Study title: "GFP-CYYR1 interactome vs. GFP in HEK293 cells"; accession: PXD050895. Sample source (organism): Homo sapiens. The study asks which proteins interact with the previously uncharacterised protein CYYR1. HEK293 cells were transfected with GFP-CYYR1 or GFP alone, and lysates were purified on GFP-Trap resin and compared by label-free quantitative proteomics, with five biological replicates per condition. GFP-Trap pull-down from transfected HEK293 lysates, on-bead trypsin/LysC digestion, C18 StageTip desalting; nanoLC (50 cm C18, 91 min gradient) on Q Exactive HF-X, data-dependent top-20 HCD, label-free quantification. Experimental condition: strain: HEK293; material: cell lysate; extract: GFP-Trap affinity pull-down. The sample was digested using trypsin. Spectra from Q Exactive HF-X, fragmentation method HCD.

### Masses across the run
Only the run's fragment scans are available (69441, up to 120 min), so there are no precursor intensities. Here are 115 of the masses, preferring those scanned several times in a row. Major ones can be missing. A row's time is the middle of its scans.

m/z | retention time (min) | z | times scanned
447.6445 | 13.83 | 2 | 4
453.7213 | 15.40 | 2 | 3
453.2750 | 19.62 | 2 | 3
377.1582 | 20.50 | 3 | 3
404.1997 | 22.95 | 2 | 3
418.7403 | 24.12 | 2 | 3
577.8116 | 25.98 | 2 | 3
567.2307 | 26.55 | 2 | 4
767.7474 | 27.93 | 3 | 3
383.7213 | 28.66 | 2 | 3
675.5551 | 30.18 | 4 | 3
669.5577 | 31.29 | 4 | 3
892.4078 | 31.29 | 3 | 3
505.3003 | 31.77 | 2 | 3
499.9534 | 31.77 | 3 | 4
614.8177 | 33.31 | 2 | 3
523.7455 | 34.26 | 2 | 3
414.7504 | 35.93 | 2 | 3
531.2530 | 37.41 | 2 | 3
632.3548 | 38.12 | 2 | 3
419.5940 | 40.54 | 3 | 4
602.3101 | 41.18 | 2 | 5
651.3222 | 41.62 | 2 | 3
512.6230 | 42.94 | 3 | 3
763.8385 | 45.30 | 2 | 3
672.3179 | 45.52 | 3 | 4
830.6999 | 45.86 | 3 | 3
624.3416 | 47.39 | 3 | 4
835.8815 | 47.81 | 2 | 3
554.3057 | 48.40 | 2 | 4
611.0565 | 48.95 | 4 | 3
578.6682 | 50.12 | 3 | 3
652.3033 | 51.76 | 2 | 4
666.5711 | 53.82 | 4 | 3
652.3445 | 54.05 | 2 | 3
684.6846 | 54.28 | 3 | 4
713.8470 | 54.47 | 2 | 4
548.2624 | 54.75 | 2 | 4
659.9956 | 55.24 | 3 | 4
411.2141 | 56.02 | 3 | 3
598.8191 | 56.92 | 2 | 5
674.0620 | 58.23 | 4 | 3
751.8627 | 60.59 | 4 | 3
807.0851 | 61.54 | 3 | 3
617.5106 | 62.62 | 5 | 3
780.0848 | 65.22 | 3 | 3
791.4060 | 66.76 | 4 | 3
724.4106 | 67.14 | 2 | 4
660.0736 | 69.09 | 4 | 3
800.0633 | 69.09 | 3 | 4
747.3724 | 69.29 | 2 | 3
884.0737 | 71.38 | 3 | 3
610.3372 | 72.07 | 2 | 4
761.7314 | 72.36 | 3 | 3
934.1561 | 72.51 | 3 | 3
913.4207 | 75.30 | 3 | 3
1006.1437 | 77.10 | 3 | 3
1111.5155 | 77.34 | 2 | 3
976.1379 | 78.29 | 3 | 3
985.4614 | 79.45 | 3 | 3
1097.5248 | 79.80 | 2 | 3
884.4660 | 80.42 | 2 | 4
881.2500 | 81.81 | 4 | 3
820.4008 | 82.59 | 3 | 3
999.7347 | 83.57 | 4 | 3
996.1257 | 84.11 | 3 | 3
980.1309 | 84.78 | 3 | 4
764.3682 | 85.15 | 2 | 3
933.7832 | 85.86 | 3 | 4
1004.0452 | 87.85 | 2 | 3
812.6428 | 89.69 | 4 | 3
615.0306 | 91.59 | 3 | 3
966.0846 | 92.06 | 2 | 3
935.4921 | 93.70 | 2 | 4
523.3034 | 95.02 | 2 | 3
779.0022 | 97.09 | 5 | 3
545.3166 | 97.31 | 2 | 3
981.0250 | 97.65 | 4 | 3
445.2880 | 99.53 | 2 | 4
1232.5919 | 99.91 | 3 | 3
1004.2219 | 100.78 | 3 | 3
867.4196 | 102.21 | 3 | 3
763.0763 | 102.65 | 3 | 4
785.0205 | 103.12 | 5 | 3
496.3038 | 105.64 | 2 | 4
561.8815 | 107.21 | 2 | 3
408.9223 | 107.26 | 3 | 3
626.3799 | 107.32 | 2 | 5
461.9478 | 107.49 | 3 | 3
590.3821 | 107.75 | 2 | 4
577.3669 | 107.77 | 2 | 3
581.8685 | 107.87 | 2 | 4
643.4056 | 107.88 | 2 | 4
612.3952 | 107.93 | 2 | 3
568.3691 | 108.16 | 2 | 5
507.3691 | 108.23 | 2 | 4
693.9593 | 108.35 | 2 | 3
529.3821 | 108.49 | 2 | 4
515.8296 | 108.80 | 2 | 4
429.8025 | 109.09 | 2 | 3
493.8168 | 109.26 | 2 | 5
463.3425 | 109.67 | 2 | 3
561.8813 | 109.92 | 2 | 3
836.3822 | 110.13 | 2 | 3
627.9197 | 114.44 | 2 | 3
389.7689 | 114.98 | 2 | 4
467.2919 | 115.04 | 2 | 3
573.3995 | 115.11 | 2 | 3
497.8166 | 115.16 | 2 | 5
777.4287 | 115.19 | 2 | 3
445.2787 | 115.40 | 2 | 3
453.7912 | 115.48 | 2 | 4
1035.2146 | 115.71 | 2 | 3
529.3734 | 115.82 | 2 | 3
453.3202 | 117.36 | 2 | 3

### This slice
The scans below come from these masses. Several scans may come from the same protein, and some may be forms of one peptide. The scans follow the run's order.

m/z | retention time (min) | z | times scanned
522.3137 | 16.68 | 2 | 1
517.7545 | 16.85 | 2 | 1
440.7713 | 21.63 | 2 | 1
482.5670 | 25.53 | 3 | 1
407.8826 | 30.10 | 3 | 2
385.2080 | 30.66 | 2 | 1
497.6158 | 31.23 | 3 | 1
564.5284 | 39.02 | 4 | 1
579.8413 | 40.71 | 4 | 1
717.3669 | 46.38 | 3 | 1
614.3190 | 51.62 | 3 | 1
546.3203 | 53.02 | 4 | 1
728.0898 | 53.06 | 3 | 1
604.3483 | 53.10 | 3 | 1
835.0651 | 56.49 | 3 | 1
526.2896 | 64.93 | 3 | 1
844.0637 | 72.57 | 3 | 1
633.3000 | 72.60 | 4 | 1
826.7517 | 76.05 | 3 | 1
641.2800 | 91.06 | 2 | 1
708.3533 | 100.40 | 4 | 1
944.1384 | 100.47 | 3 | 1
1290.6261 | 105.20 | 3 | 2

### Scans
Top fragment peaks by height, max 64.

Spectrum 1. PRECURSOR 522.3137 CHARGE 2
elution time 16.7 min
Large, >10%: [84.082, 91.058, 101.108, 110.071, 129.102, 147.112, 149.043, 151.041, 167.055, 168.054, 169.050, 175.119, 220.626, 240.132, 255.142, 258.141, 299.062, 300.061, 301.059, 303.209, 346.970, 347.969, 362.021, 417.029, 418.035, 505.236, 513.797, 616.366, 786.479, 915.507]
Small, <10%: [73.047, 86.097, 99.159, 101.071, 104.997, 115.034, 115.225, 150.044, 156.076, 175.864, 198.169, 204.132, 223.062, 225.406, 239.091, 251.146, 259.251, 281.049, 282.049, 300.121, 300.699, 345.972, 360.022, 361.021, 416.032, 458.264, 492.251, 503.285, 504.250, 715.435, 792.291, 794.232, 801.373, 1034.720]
Peaks accounted for: 86.097 = L/I immonium; 101.108 = a1; 175.119 = y1; 240.132 = b2-H2O; 258.141 = b2; 303.209 = y2; 458.264 = y8^2+; 503.285 = y4; 513.797 = prec-NH3^2+; 616.366 = y5; 715.435 = y6; 786.479 = y7; 915.507 = y8
Peptide: KEAVLAEKR
Confidence in the match: 99%
Close rivals: -
From: Pre-rRNA-processing protein TSR1 homolog (TSR1, Q2NL82)

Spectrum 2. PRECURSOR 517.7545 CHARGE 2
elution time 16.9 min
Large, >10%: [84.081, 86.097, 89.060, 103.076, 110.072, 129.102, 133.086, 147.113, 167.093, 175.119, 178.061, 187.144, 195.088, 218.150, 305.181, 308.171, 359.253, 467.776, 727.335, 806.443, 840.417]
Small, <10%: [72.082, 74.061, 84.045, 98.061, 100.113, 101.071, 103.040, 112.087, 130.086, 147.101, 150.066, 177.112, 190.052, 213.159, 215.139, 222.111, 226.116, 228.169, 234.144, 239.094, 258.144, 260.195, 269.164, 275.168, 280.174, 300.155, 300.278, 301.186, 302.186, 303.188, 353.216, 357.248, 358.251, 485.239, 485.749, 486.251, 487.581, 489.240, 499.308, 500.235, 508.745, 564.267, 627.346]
Peaks accounted for: 74.061 = T immonium; 86.097 = L/I immonium; 110.072 = H immonium; 112.087 = R-NH3 immonium; 167.093 = a2; 175.119 = y1; 195.088 = b2; 280.174 = a3; 308.171 = b3; 489.240 = y8^2+; 508.745 = prec-H2O^2+; 564.267 = y5; 727.335 = y6; 840.417 = y7
Peptide: GHIYNSTSR
Confidence in the match: 99%
Close rivals: -
From: E3 ubiquitin-protein ligase MYCBP2 (MYCBP2, O75592)

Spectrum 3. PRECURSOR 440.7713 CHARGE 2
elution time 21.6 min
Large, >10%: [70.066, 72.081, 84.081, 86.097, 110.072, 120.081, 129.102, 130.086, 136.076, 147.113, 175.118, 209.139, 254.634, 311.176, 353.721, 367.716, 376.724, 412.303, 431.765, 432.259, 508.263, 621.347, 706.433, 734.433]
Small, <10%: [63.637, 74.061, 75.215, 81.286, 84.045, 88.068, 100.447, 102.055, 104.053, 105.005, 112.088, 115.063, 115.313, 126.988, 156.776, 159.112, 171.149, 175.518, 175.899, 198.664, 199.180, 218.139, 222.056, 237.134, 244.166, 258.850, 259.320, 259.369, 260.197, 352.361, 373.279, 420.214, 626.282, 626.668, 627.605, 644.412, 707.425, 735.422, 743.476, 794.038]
Peaks accounted for: 72.081 = V immonium; 84.081 = K-NH3 immonium; 86.097 = L/I immonium; 110.072 = H immonium; 112.088 = R-NH3 immonium; 129.102 = y1-H2O; 130.086 = y1-NH3; 147.113 = y1; 209.139 = a2; 237.134 = b2; 254.634 = b4^2+; 260.197 = y2; 311.176 = b5^2+; 367.716 = b6^2+; 373.279 = y3; 431.765 = prec-H2O^2+; 432.259 = prec-NH3^2+; 508.263 = b4; 621.347 = b5; 644.412 = y5; 706.433 = a6; 734.433 = b6; 743.476 = y6
Peptide: HVRDLLK
Confidence in the match: 98%
Close rivals: -
From: Clustered mitochondria protein homolog (CLUH, O75153)

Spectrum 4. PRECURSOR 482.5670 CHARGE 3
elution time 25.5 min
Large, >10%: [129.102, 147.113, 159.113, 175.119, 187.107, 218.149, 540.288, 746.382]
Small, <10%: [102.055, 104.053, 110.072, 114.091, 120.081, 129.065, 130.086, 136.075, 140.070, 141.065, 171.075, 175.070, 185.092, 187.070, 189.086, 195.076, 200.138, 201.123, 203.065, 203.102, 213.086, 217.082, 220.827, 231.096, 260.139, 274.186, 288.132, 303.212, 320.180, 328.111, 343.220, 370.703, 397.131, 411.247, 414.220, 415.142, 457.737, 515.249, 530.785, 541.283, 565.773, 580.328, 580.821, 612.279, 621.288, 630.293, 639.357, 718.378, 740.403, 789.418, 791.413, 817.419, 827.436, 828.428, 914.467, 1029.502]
Peaks accounted for: 102.055 = E immonium; 110.072 = H immonium; 159.113 = a2; 171.075 = ST-H2O internal; 175.070 = SS internal; 175.119 = y1; 187.107 = b2; 189.086 = ST internal; 201.123 = TV internal; 203.065 = DS internal; 203.102 = ET-CO internal; 213.086 = ET-H2O internal; 217.082 = TD internal; 231.096 = ET internal; 274.186 = y2; 320.180 = y5^2+; 370.703 = y6^2+; 411.247 = y3; 414.220 = y7^2+; 457.737 = y8^2+; 515.249 = y9^2+; 540.288 = y4; 565.773 = y10^2+; 621.288 = y11-H2O^2+; 630.293 = y11^2+; 639.357 = y5; 740.403 = y6; 827.436 = y7; 914.467 = y8; 1029.502 = y9
Peptide: SVETDSSTVEHVR
Confidence in the match: 99%
Close rivals: -
From: Cytoplasmic FMR1-interacting protein 2 (CYFIP2, Q96F07)

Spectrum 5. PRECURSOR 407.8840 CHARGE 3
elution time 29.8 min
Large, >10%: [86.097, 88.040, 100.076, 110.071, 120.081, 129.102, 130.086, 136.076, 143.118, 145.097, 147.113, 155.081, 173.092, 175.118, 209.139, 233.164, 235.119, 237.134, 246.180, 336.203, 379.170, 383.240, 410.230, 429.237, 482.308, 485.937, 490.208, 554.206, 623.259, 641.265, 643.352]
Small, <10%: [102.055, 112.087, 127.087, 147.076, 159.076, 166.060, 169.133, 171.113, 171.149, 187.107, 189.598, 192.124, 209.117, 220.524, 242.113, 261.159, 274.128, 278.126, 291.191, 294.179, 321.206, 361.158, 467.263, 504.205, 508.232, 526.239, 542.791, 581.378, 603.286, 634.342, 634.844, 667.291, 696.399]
Peaks accounted for: 88.040 = D immonium; 110.071 = H immonium; 120.081 = F immonium; 127.087 = PG-CO internal; 129.102 = y1-H2O; 130.086 = y1-NH3; 147.113 = y1; 155.081 = PG internal; 192.124 = y3^2+; 209.139 = VH-CO internal; 235.119 = b2; 237.134 = VH internal; 242.113 = PGS internal; 246.180 = y2; 274.128 = b3-H2O; 291.191 = y5^2+; 336.203 = VVH internal; 361.158 = b4-H2O; 379.170 = b4; 383.240 = y3; 482.308 = y4; 504.205 = PGSFD internal; 508.232 = b5-H2O; 526.239 = b5; 542.791 = y10^2+; 581.378 = y5; 623.259 = b6-H2O; 641.265 = b6; 696.399 = y6
Peptide: HPGSFDVVHVK
Confidence in the match: 99%
Close rivals: -
From: Small ribosomal subunit protein eS4, X isoform (RPS4X, P62701) (or a close relative)

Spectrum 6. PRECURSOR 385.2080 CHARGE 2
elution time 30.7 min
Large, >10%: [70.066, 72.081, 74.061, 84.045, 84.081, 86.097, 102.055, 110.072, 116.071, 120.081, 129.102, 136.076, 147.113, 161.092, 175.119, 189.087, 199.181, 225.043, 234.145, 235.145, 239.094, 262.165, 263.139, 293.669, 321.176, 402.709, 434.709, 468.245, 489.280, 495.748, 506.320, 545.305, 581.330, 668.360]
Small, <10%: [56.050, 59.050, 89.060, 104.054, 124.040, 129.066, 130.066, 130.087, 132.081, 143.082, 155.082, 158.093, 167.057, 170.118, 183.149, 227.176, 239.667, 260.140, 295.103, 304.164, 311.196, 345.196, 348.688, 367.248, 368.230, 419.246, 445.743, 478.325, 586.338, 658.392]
Peaks accounted for: 74.061 = a1; 84.081 = K-NH3 immonium; 86.097 = L/I immonium; 120.081 = F immonium; 129.102 = y1-H2O; 130.087 = y1-NH3; 147.113 = y1; 161.092 = a2; 189.087 = b2; 234.145 = y2; 321.176 = y3; 468.245 = y4; 581.330 = y5; 668.360 = y6
Peptide: TSLFSSK
Confidence in the match: 99%
Close rivals: -
From: Nucleoporin NDC1 (NDC1, Q9BTX1)

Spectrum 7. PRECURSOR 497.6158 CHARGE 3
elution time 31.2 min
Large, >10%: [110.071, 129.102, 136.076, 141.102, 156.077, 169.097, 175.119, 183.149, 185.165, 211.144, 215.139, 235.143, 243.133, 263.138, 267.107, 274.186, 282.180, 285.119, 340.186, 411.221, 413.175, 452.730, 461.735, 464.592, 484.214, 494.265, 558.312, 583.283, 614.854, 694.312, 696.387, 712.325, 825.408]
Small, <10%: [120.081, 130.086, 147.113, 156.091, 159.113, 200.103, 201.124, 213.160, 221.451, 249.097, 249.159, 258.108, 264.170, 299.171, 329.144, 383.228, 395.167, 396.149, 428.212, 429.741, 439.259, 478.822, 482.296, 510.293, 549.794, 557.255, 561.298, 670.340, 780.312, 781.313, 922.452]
Peaks accounted for: 136.076 = Y immonium; 175.119 = y1; 235.143 = a2; 263.138 = b2; 274.186 = y2; 429.741 = y7^2+; 464.592 = y11^3+; 494.265 = y8^2+; 549.794 = y9-NH3^2+; 558.312 = y9^2+; 614.854 = y10^2+; 696.387 = y11^2+
Peptide: VYIKEGERLEVR
Confidence in the match: 99%
Close rivals: -
From: Cytoplasmic FMR1-interacting protein 2 (CYFIP2, Q96F07)

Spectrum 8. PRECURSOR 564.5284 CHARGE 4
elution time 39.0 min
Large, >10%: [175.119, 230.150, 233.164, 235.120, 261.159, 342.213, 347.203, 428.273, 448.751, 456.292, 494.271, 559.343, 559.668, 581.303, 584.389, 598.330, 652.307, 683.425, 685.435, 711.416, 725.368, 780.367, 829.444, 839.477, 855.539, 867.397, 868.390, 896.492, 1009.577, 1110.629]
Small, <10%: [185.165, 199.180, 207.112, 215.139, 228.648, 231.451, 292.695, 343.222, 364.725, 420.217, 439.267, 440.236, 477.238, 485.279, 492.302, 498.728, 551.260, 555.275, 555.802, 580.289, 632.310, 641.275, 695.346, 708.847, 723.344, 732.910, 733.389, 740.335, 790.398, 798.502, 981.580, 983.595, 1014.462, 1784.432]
Peaks accounted for: 175.119 = y1; 235.120 = b2; 347.203 = y3; 494.271 = y4; 581.303 = y5; 695.346 = y6; 708.847 = y13^2+; 740.335 = b7
Peptide: HPGSFDVVHVKDANGNSFATR
Confidence in the match: 90%
Close rivals: -
From: Small ribosomal subunit protein eS4, X isoform (RPS4X, P62701) (or a close relative)
Probably mixed in: VLRDNIQGITKPAIR, charge 3, m/z 565.34; its peaks: 456.292 = y4; 584.389 = y5; 598.330 = b5; 685.435 = y6; 711.416 = b6; 839.477 = b7; 855.539 = y8; 896.492 = b8; 983.595 = y9; 1009.577 = b9; 1110.629 = b10

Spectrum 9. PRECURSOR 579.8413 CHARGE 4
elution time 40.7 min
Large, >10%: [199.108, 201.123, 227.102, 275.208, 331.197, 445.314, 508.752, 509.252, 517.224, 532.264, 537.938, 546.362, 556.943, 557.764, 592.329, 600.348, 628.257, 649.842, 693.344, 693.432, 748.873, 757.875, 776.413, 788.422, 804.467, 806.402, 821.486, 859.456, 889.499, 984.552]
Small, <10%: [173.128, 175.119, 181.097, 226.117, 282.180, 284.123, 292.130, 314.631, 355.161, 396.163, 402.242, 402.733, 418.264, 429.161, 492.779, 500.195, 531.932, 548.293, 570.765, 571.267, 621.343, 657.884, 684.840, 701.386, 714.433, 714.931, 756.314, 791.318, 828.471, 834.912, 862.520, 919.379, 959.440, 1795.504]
Peaks accounted for: 201.123 = y4-NH3^2+; 331.197 = y6^2+; 418.264 = y4; 546.362 = y5; 592.329 = b10-H2O^2+; 621.343 = b5; 657.884 = b11^2+; 714.433 = b12^2+; 714.931 = b12^2+ isotope; 776.413 = y7; 828.471 = b14^2+; 862.520 = b7; 889.499 = y8
Peptide: VLHRDLKPQNLLIDDKGTIK
Confidence in the match: 90%
Close rivals: -
From: Cyclin-dependent kinase 1 (CDK1, P06493)
Probably mixed in: AGPESDAQYQFTGIKK, charge 3, m/z 580.63; its peaks: 226.117 = b3; 275.208 = y2; 355.161 = b4; 445.314 = y4; 628.257 = b7; 693.432 = y6; 756.314 = b8; 821.486 = y7; 919.379 = b9; 984.552 = y8

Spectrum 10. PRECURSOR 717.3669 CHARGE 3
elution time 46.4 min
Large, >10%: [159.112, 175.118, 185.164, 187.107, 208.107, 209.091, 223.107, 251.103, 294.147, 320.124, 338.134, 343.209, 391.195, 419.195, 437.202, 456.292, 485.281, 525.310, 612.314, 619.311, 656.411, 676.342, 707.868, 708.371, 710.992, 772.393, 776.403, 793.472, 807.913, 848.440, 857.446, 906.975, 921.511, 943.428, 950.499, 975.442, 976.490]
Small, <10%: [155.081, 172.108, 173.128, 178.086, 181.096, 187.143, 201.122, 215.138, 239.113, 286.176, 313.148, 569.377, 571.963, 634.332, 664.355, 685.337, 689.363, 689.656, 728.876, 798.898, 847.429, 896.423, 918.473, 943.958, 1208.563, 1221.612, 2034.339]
Peaks accounted for: 159.112 = SV-CO internal; 172.108 = y3^2+; 173.128 = SI-CO internal; 175.118 = y1; 187.107 = SV internal; 201.122 = SI internal; 223.107 = a2; 251.103 = b2; 286.176 = SVV internal; 320.124 = b3-H2O; 338.134 = b3; 343.209 = y3; 419.195 = b4-H2O; 437.202 = b4; 456.292 = y4; 525.310 = y9^2+; 569.377 = y5; 656.411 = y6; 664.355 = y11^2+; 728.876 = y12^2+; 772.393 = y13^2+; 793.472 = y7; 798.898 = y14-H2O^2+; 807.913 = y14^2+; 848.440 = y15-H2O^2+; 857.446 = y15^2+; 906.975 = y16^2+; 921.511 = y8; 943.958 = b17-H2O^2+; 950.499 = y17^2+
Peptide: SYSVVASEYDKQHSILPAR
Confidence in the match: 99%
Close rivals: -
From: E3 ubiquitin-protein ligase MYCBP2 (MYCBP2, O75592)

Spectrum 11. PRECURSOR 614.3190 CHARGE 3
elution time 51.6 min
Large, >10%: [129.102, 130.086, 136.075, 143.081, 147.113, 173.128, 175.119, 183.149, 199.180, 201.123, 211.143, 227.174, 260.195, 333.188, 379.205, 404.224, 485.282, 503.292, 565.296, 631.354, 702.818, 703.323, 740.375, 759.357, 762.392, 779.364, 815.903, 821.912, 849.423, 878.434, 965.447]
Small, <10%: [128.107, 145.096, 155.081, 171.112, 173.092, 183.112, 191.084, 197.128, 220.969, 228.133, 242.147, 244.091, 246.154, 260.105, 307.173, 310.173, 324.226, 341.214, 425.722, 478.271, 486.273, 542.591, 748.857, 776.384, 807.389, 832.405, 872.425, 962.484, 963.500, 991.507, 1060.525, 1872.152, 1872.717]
Peaks accounted for: 129.102 = y1-H2O; 130.086 = y1-NH3; 136.075 = Y immonium; 147.113 = y1; 183.149 = a2; 211.143 = b2; 310.173 = y2; 324.226 = b3; 425.722 = y8^2+; 565.296 = y5; 702.818 = y13^2+; 703.323 = y13^2+ isotope; 759.357 = y14^2+; 776.384 = y7-NH3; 807.389 = y15-NH3^2+; 815.903 = y15^2+; 832.405 = y8-H2O; 965.447 = y9; 991.507 = b9
Peptide: PILLTNSHDGLDGPTYK
Confidence in the match: 98%
Close rivals: -
From: Proteasome activator complex subunit 3 (PSME3, P61289)
Probably mixed in: LQHVEDGVLSMQVASAR, charge 3, m/z 613.98; its peaks: 175.119 = y1; 242.147 = b2; 246.154 = y2; 333.188 = y3; 379.205 = b3; 404.224 = y4; 478.271 = b4; 503.292 = y5; 762.392 = y7; 779.364 = b7; 849.423 = y8; 878.434 = b8

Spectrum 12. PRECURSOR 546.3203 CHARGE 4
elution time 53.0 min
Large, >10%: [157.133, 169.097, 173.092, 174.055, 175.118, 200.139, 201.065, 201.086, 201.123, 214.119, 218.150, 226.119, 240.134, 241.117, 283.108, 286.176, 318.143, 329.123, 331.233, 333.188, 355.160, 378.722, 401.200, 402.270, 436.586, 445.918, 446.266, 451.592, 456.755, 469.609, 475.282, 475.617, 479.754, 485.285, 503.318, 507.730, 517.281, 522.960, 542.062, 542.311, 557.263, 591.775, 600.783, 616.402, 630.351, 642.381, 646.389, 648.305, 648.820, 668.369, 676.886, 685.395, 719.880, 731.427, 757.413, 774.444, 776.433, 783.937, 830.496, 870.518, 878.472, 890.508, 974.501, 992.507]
Peaks accounted for: 200.139 = y2-H2O; 201.123 = y2-NH3; 218.150 = y2; 226.119 = PAG internal; 240.134 = b2-H2O; 241.117 = b2-NH3; 286.176 = LTA internal; 331.233 = y3; 355.160 = PAGE internal; 401.200 = DLTA internal; 402.270 = y4; 451.592 = b12^3+; 503.318 = y5; 522.960 = b14^3+; 542.062 = prec-NH3^4+; 542.311 = prec-NH3^4+ isotope; 616.402 = y6; 642.381 = y18^3+; 668.369 = b12-NH3^2+; 676.886 = b12^2+; 685.395 = y19^3+; 731.427 = y7; 783.937 = b14^2+; 830.496 = y8; 870.518 = b7
Peptide: KEVFRPLKPAGEVDLTALAK
Confidence in the match: 99%
Close rivals: -
From: Isoform 3 of Mitogen-activated protein kinase kinase kinase kinase 4 (MAP4K4, O95819-3) (or a close relative)

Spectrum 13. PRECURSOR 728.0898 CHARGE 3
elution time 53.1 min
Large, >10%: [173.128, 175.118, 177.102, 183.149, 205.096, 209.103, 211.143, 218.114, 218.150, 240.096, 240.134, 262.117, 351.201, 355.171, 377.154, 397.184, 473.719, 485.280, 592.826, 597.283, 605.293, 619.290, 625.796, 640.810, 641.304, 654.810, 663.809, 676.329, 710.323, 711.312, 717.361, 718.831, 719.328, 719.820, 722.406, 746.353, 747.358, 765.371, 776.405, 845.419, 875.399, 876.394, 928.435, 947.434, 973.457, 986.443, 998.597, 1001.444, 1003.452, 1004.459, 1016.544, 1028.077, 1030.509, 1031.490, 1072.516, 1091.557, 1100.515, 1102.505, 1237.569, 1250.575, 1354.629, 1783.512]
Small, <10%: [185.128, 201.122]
Peaks accounted for: 201.122 = y2-NH3; 218.150 = y2; 240.134 = b2-H2O; 592.826 = y12^2+; 722.406 = prec-NH3^3+; 998.597 = b8; 1016.544 = y10
Peptide: KEVFRPLKPAGEVDLTALAK
Confidence in the match: 60%
Close rivals: -
From: Isoform 3 of Mitogen-activated protein kinase kinase kinase kinase 4 (MAP4K4, O95819-3) (or a close relative), if the peptide is right

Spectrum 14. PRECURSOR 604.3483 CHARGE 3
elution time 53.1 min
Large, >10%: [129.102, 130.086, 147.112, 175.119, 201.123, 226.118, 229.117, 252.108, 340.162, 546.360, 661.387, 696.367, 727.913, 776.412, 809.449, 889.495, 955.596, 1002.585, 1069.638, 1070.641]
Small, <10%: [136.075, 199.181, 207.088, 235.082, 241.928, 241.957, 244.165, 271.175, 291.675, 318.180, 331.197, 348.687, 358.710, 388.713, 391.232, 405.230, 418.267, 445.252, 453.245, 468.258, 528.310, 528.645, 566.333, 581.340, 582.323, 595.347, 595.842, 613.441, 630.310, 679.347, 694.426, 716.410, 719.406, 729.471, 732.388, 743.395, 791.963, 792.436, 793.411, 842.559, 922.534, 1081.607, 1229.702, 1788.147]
Relative to scan 9, the neutral mass is about 505.31 Da lighter. Recurring here: that scan's y4, y5, y6^2+, y7 and y8. Shifted by that mass, divided by the ion's charge: that scan's b11^2+ to 405.230 (b7^2+ here).
Peaks accounted for: 129.102 = y1-H2O; 130.086 = y1-NH3; 147.112 = y1; 201.123 = a2; 226.118 = PQ internal; 229.117 = b2; 331.197 = y6^2+; 340.162 = PQN internal; 348.687 = b6^2+; 388.713 = y7^2+; 405.230 = b7^2+; 418.267 = y4; 445.252 = y8^2+; 453.245 = PQNL internal; 468.258 = KPQN internal; 528.310 = y14^3+; 528.645 = y14^3+ isotope; 546.360 = y5; 566.333 = PQNLL internal; 582.323 = b5; 661.387 = y6; 679.347 = b6-NH3; 696.367 = b6; 719.406 = y13-NH3^2+; 727.913 = y13^2+; 776.412 = y7; 791.963 = y14^2+; 809.449 = b7; 889.495 = y8; 922.534 = b8; 1002.585 = y9; 1229.702 = y11
Peptide: DLKPQNLLIDDKGTIK
Confidence in the match: 99%
Close rivals: -
From: Cyclin-dependent kinase 1 (CDK1, P06493)

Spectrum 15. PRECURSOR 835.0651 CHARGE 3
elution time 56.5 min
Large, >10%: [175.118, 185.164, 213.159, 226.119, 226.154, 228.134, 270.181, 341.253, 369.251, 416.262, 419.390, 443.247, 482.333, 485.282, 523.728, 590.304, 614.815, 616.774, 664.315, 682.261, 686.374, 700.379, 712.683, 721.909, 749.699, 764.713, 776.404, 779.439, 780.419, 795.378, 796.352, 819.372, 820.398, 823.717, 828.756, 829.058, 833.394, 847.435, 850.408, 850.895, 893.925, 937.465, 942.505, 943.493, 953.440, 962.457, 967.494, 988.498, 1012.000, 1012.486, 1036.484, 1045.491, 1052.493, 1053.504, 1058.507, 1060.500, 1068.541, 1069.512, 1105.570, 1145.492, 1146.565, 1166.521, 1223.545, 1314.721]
Peaks accounted for: 175.118 = y1; 416.262 = y4; 443.247 = y8^2+; 523.728 = b8-NH3^2+; 614.815 = y11^2+; 829.058 = prec-H2O^3+; 850.895 = y15-H2O^2+; 1036.484 = y18-H2O^2+; 1045.491 = y18^2+
Peptide: QERLEEMFPDEVDTPRDVAAR
Confidence in the match: 90%
Close rivals: -
From: Pre-rRNA-processing protein TSR1 homolog (TSR1, Q2NL82)
Probably mixed in: LVGVLVHSGQASGGHYYSYIIQR, charge 3, m/z 835.44; its peaks: 213.159 = b2; 270.181 = b3; 369.251 = b4; 482.333 = b5; 779.439 = y6; 942.505 = y7; 1105.570 = y8

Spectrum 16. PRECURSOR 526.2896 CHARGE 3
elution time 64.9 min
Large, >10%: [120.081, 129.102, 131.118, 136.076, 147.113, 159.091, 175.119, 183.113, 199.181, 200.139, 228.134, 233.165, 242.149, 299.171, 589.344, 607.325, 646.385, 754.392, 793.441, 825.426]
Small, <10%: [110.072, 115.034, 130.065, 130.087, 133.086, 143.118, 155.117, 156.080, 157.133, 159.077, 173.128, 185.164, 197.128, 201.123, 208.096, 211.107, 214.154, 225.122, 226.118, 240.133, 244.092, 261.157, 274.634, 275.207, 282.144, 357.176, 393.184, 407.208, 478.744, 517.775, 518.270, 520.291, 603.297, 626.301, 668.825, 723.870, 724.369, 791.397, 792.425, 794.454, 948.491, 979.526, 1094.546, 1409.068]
Peaks accounted for: 120.081 = F immonium; 129.102 = y1-H2O; 130.087 = y1-NH3; 147.113 = y1; 159.091 = W immonium; 214.154 = a2; 225.122 = b2-NH3; 242.149 = b2; 275.207 = y2; 357.176 = IQD internal; 520.291 = prec-H2O^3+; 603.297 = y10-NH3^2+; 646.385 = y6; 723.870 = y12-NH3^2+; 724.369 = y12-NH3^2+ isotope; 793.441 = y7; 979.526 = y8; 1094.546 = y9
Peptide: IQIQDWFSNGIKK
Confidence in the match: 99%
Close rivals: -
From: E3 ubiquitin-protein ligase MYCBP2 (MYCBP2, O75592)

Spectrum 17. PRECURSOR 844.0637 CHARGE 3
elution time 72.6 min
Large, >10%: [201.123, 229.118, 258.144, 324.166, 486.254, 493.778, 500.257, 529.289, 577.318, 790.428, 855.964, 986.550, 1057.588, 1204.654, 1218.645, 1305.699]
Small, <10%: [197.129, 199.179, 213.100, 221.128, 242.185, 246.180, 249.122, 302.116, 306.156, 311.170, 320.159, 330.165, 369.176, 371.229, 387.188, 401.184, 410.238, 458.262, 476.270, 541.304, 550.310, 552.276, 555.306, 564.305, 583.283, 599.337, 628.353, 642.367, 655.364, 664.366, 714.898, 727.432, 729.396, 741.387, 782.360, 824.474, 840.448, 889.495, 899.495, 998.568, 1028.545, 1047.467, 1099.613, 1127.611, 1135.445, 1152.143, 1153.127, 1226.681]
Peaks accounted for: 213.100 = y2; 306.156 = b3-H2O; 324.166 = b3; 552.276 = b5; 1047.467 = y19^2+; 1135.445 = y10
Peptide: VSHIDVITAEMAKDFVEDDTTHG
Confidence in the match: 60%
Close rivals: -
From: Structural maintenance of chromosomes protein 3 (SMC3, Q9UQE7), if the peptide is right
Probably mixed in: VETGVLKPGM[+15.9949]VVTFAPVNVTTEVK, charge 3, m/z 844.46; its peaks: 229.118 = b2; 246.180 = y2; 330.165 = b3; 387.188 = b4; 476.270 = y4; 486.254 = b5; 577.318 = y5; 599.337 = b6; 727.432 = b7; 790.428 = y7; 889.495 = y8; 986.550 = y9; 1028.545 = b10; 1057.588 = y10; 1127.611 = b11; 1204.654 = y11; 1226.681 = b12; 1305.699 = y12

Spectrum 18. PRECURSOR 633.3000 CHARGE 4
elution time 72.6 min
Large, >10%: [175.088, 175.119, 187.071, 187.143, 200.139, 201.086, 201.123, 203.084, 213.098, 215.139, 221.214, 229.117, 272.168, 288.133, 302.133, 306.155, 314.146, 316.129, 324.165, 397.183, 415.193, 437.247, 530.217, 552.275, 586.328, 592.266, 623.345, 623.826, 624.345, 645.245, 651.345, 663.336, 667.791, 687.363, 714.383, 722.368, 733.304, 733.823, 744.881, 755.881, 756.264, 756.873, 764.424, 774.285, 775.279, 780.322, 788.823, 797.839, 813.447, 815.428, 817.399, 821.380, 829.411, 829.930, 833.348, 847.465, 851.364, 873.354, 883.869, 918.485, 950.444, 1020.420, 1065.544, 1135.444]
Peaks accounted for: 175.088 = MA-CO internal; 187.143 = IT-CO internal; 200.139 = AK internal; 201.086 = AE internal; 201.123 = ID-CO internal; 203.084 = MA internal; 213.098 = y2; 215.139 = IT internal; 229.117 = ID internal; 302.133 = TAE internal; 306.155 = b3-H2O; 314.146 = y3; 324.165 = b3; 397.183 = y4-H2O; 415.193 = y4; 437.247 = b4; 530.217 = y5; 552.275 = b5; 623.345 = a6; 645.245 = y6; 651.345 = b6; 667.791 = y12^2+; 733.304 = y13^2+; 755.881 = b14^2+; 756.264 = y7-H2O; 764.424 = b7; 774.285 = y7; 788.823 = y14-H2O^2+; 797.839 = y14^2+; 829.411 = b15^2+; 833.348 = y15^2+; 847.465 = b8-H2O; 873.354 = y8; 883.869 = y16^2+; 918.485 = b9-H2O; 1020.420 = y9; 1065.544 = b10; 1135.444 = y10
Peptide: VSHIDVITAEMAKDFVEDDTTHG
Confidence in the match: 99%
Close rivals: -
From: Structural maintenance of chromosomes protein 3 (SMC3, Q9UQE7)

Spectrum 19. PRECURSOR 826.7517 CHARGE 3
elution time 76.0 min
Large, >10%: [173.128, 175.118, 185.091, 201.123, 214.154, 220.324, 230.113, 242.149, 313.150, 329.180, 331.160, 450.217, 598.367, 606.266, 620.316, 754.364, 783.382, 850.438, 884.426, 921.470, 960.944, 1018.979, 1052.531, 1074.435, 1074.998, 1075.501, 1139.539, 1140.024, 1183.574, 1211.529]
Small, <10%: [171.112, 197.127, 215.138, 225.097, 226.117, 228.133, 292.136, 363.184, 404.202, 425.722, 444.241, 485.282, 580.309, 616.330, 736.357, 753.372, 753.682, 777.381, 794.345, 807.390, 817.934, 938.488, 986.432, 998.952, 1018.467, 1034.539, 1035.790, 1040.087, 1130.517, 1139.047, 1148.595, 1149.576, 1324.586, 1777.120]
Peaks accounted for: 225.097 = b2; 404.202 = b8-H2O^2+; 425.722 = y8^2+; 444.241 = y4-H2O; 580.309 = b5; 616.330 = y6; 736.357 = b7-H2O; 753.372 = y7; 754.364 = b7; 807.390 = b8-H2O; 850.438 = y8; 921.470 = y9; 938.488 = b9; 1034.539 = b10-H2O; 1052.531 = b10; 1148.595 = y11; 1183.574 = b11
Peptide: HSLEISSALNMFNIAPHGPDISK
Confidence in the match: 90%
Close rivals: -
From: E3 ubiquitin-protein ligase MYCBP2 (MYCBP2, O75592)

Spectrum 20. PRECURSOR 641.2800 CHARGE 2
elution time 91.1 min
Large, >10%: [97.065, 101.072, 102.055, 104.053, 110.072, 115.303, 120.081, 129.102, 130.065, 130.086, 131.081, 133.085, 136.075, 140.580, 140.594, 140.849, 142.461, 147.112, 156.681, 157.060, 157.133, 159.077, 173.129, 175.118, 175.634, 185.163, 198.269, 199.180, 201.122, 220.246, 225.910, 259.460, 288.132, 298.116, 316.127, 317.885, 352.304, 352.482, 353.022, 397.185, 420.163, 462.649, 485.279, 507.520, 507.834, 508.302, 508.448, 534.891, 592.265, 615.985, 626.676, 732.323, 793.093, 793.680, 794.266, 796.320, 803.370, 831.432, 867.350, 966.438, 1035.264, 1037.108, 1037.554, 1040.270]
Peaks accounted for: no assignments
Peptide: no confident match

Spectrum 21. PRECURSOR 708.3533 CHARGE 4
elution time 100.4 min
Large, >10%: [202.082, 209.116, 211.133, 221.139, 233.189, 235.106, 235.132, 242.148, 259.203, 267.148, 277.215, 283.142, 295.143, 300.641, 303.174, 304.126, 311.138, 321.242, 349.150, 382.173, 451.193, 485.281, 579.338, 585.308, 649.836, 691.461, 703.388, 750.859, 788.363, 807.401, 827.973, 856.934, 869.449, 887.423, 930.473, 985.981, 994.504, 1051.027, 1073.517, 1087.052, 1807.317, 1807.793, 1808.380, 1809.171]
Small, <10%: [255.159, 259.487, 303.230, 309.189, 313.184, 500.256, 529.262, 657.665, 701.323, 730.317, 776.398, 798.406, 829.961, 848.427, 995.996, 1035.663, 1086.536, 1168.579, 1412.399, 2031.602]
Peaks accounted for: 202.082 = b2; 235.106 = YA internal; 242.148 = IQ internal; 267.148 = FF-CO internal; 283.142 = FY-CO internal; 295.143 = FF internal; 303.174 = y2; 311.138 = FY internal; 313.184 = AIQ internal; 349.150 = b3; 382.173 = FYA internal; 529.262 = y4; 585.308 = y9^2+; 649.836 = y10^2+; 730.317 = b6; 750.859 = y12^2+; 798.406 = y13-H2O^2+; 807.401 = y13^2+; 848.427 = y14-NH3^2+; 856.934 = y14^2+; 930.473 = y15^2+; 985.981 = y16-NH3^2+; 994.504 = y16^2+; 1051.027 = y17^2+; 1073.517 = b18^2+
Peptide: SNFFYAIQFVLSDEFSHLRPEQR
Confidence in the match: 99%
Close rivals: -
From: Structural maintenance of chromosomes protein 3 (SMC3, Q9UQE7)

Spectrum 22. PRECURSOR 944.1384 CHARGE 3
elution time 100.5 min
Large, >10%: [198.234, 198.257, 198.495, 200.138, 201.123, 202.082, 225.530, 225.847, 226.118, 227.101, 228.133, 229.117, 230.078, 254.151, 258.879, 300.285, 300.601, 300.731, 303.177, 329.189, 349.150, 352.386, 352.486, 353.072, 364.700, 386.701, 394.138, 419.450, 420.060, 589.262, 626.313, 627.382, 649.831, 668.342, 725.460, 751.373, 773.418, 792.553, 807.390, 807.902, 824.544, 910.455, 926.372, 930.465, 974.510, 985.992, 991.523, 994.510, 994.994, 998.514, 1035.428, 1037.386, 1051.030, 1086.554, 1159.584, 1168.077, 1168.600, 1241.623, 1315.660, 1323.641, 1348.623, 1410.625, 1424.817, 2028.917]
Same neutral mass as scan 21, at another charge and at about the same time. Shared peaks include scan 21's b2, b3, y2, y10^2+, y13^2+, y15^2+, y16^2+ and y17^2+.
Peaks accounted for: 202.082 = b2; 303.177 = y2; 349.150 = b3; 649.831 = y10^2+; 668.342 = y5-NH3; 807.390 = y13^2+; 930.465 = y15^2+; 985.992 = y16-NH3^2+; 994.510 = y16^2+; 1051.030 = y17^2+; 1086.554 = y18^2+; 1159.584 = y19-NH3^2+; 1168.077 = y19^2+; 1241.623 = y20^2+
Peptide: SNFFYAIQFVLSDEFSHLRPEQR
Confidence in the match: 90%
Close rivals: -
From: Structural maintenance of chromosomes protein 3 (SMC3, Q9UQE7)

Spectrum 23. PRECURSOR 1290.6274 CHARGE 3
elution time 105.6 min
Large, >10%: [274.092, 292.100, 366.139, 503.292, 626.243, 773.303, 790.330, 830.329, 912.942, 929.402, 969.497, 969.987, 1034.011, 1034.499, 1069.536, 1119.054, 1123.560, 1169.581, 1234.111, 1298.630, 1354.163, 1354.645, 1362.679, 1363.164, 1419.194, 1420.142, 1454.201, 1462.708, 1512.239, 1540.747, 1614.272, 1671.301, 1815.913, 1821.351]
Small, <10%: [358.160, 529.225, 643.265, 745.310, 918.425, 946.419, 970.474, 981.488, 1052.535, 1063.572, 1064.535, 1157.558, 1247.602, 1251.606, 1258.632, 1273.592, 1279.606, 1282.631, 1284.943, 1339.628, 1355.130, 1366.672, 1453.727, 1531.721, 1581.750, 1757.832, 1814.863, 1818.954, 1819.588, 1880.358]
Peaks accounted for: 358.160 = b3; 503.292 = y4; 529.225 = b5; 626.243 = b6-NH3; 643.265 = b6; 773.303 = b7-NH3; 790.330 = b7; 830.329 = b8-NH3; 912.942 = y16^2+; 918.425 = a9; 929.402 = b9-NH3; 946.419 = b9; 969.497 = y17^2+; 981.488 = y8; 1034.011 = y18^2+; 1034.499 = y9-H2O; 1052.535 = y9; 1069.536 = y19^2+; 1119.054 = y20^2+; 1123.560 = y10; 1169.581 = y21^2+; 1234.111 = y22^2+; 1284.943 = prec-NH3^3+; 1298.630 = y23^2+; 1339.628 = y12; 1354.163 = y24-NH3^2+; 1362.679 = y24^2+; 1419.194 = y25^2+; 1453.727 = y26-H2O^2+; 1454.201 = y26-NH3^2+; 1462.708 = y26^2+; 1512.239 = y27^2+; 1540.747 = y28^2+; 1614.272 = y29^2+; 1671.301 = y30^2+
Peptide: IEDGNNFGVSIQEETVAELRTVESEAASYLDQISR
Confidence in the match: 99%
Close rivals: -
From: Proteasome activator complex subunit 3 (PSME3, P61289)

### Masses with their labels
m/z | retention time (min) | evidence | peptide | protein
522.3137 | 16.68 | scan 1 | KEAVLAEKR | TSR1
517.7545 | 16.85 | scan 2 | GHIYNSTSR | MYCBP2
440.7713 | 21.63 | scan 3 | HVRDLLK | CLUH
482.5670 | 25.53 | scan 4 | SVETDSSTVEHVR | CYFIP2
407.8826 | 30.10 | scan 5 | HPGSFDVVHVK | RPS4X (or a close relative)
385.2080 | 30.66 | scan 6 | TSLFSSK | NDC1
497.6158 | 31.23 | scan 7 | VYIKEGERLEVR | CYFIP2
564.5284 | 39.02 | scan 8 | HPGSFDVVHVKDANGNSFATR | RPS4X (or a close relative)
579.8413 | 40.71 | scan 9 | VLHRDLKPQNLLIDDKGTIK | CDK1
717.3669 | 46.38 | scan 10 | SYSVVASEYDKQHSILPAR | MYCBP2
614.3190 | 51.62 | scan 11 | PILLTNSHDGLDGPTYK | PSME3
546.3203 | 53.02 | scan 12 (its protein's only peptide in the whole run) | KEVFRPLKPAGEVDLTALAK | MAP4K4 (or a close relative) (rests on one peptide)
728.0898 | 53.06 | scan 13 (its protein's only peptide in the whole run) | KEVFRPLKPAGEVDLTALAK (uncertain) | MAP4K4 (or a close relative), if the peptide is right (rests on one peptide)
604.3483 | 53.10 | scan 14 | DLKPQNLLIDDKGTIK | CDK1
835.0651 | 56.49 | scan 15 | QERLEEMFPDEVDTPRDVAAR | TSR1
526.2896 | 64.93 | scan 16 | IQIQDWFSNGIKK | MYCBP2
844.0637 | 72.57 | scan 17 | VSHIDVITAEMAKDFVEDDTTHG (uncertain) | SMC3, if the peptide is right
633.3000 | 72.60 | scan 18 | VSHIDVITAEMAKDFVEDDTTHG | SMC3
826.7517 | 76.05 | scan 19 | HSLEISSALNMFNIAPHGPDISK | MYCBP2
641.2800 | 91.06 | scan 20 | not assigned | -
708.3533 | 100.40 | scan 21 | SNFFYAIQFVLSDEFSHLRPEQR | SMC3
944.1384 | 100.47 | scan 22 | SNFFYAIQFVLSDEFSHLRPEQR | SMC3
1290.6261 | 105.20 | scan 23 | IEDGNNFGVSIQEETVAELRTVESEAASYLDQISR | PSME3

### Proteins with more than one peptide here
- Scans 1 and 15: 2 peptides of Pre-rRNA-processing protein TSR1 homolog (TSR1, Q2NL82). These scans cover residues 65-73 and 477-497 of its 804 residues.
- Scans 2, 10, 16 and 19: 4 peptides of E3 ubiquitin-protein ligase MYCBP2 (MYCBP2, O75592). These scans cover residues 335-347, 397-405, 3089-3111 and 3476-3494 of its 4678 residues.
- Scans 4 and 7: 2 peptides of Cytoplasmic FMR1-interacting protein 2 (CYFIP2, Q96F07). These scans cover residues 1059-1070 and 1252-1264 of its 1278 residues.
- Scans 5 and 8: 2 peptides of Small ribosomal subunit protein eS4, X isoform (RPS4X, P62701). These scans cover residues 201-221 of its 263 residues. Each could also come from a close relative.
- Scans 9 and 14: 2 peptides of Cyclin-dependent kinase 1 (CDK1, P06493). These scans cover residues 124-143 of its 297 residues.
- Scans 11 and 23: 2 peptides of Proteasome activator complex subunit 3 (PSME3, P61289). These scans cover residues 69-85 and 147-181 of its 254 residues.
- Scans 18, 21 and 22: 2 peptides of Structural maintenance of chromosomes protein 3 (SMC3, Q9UQE7). These scans cover residues 39-61 and 1195-1217 of its 1217 residues. Scan 17 may belong here too.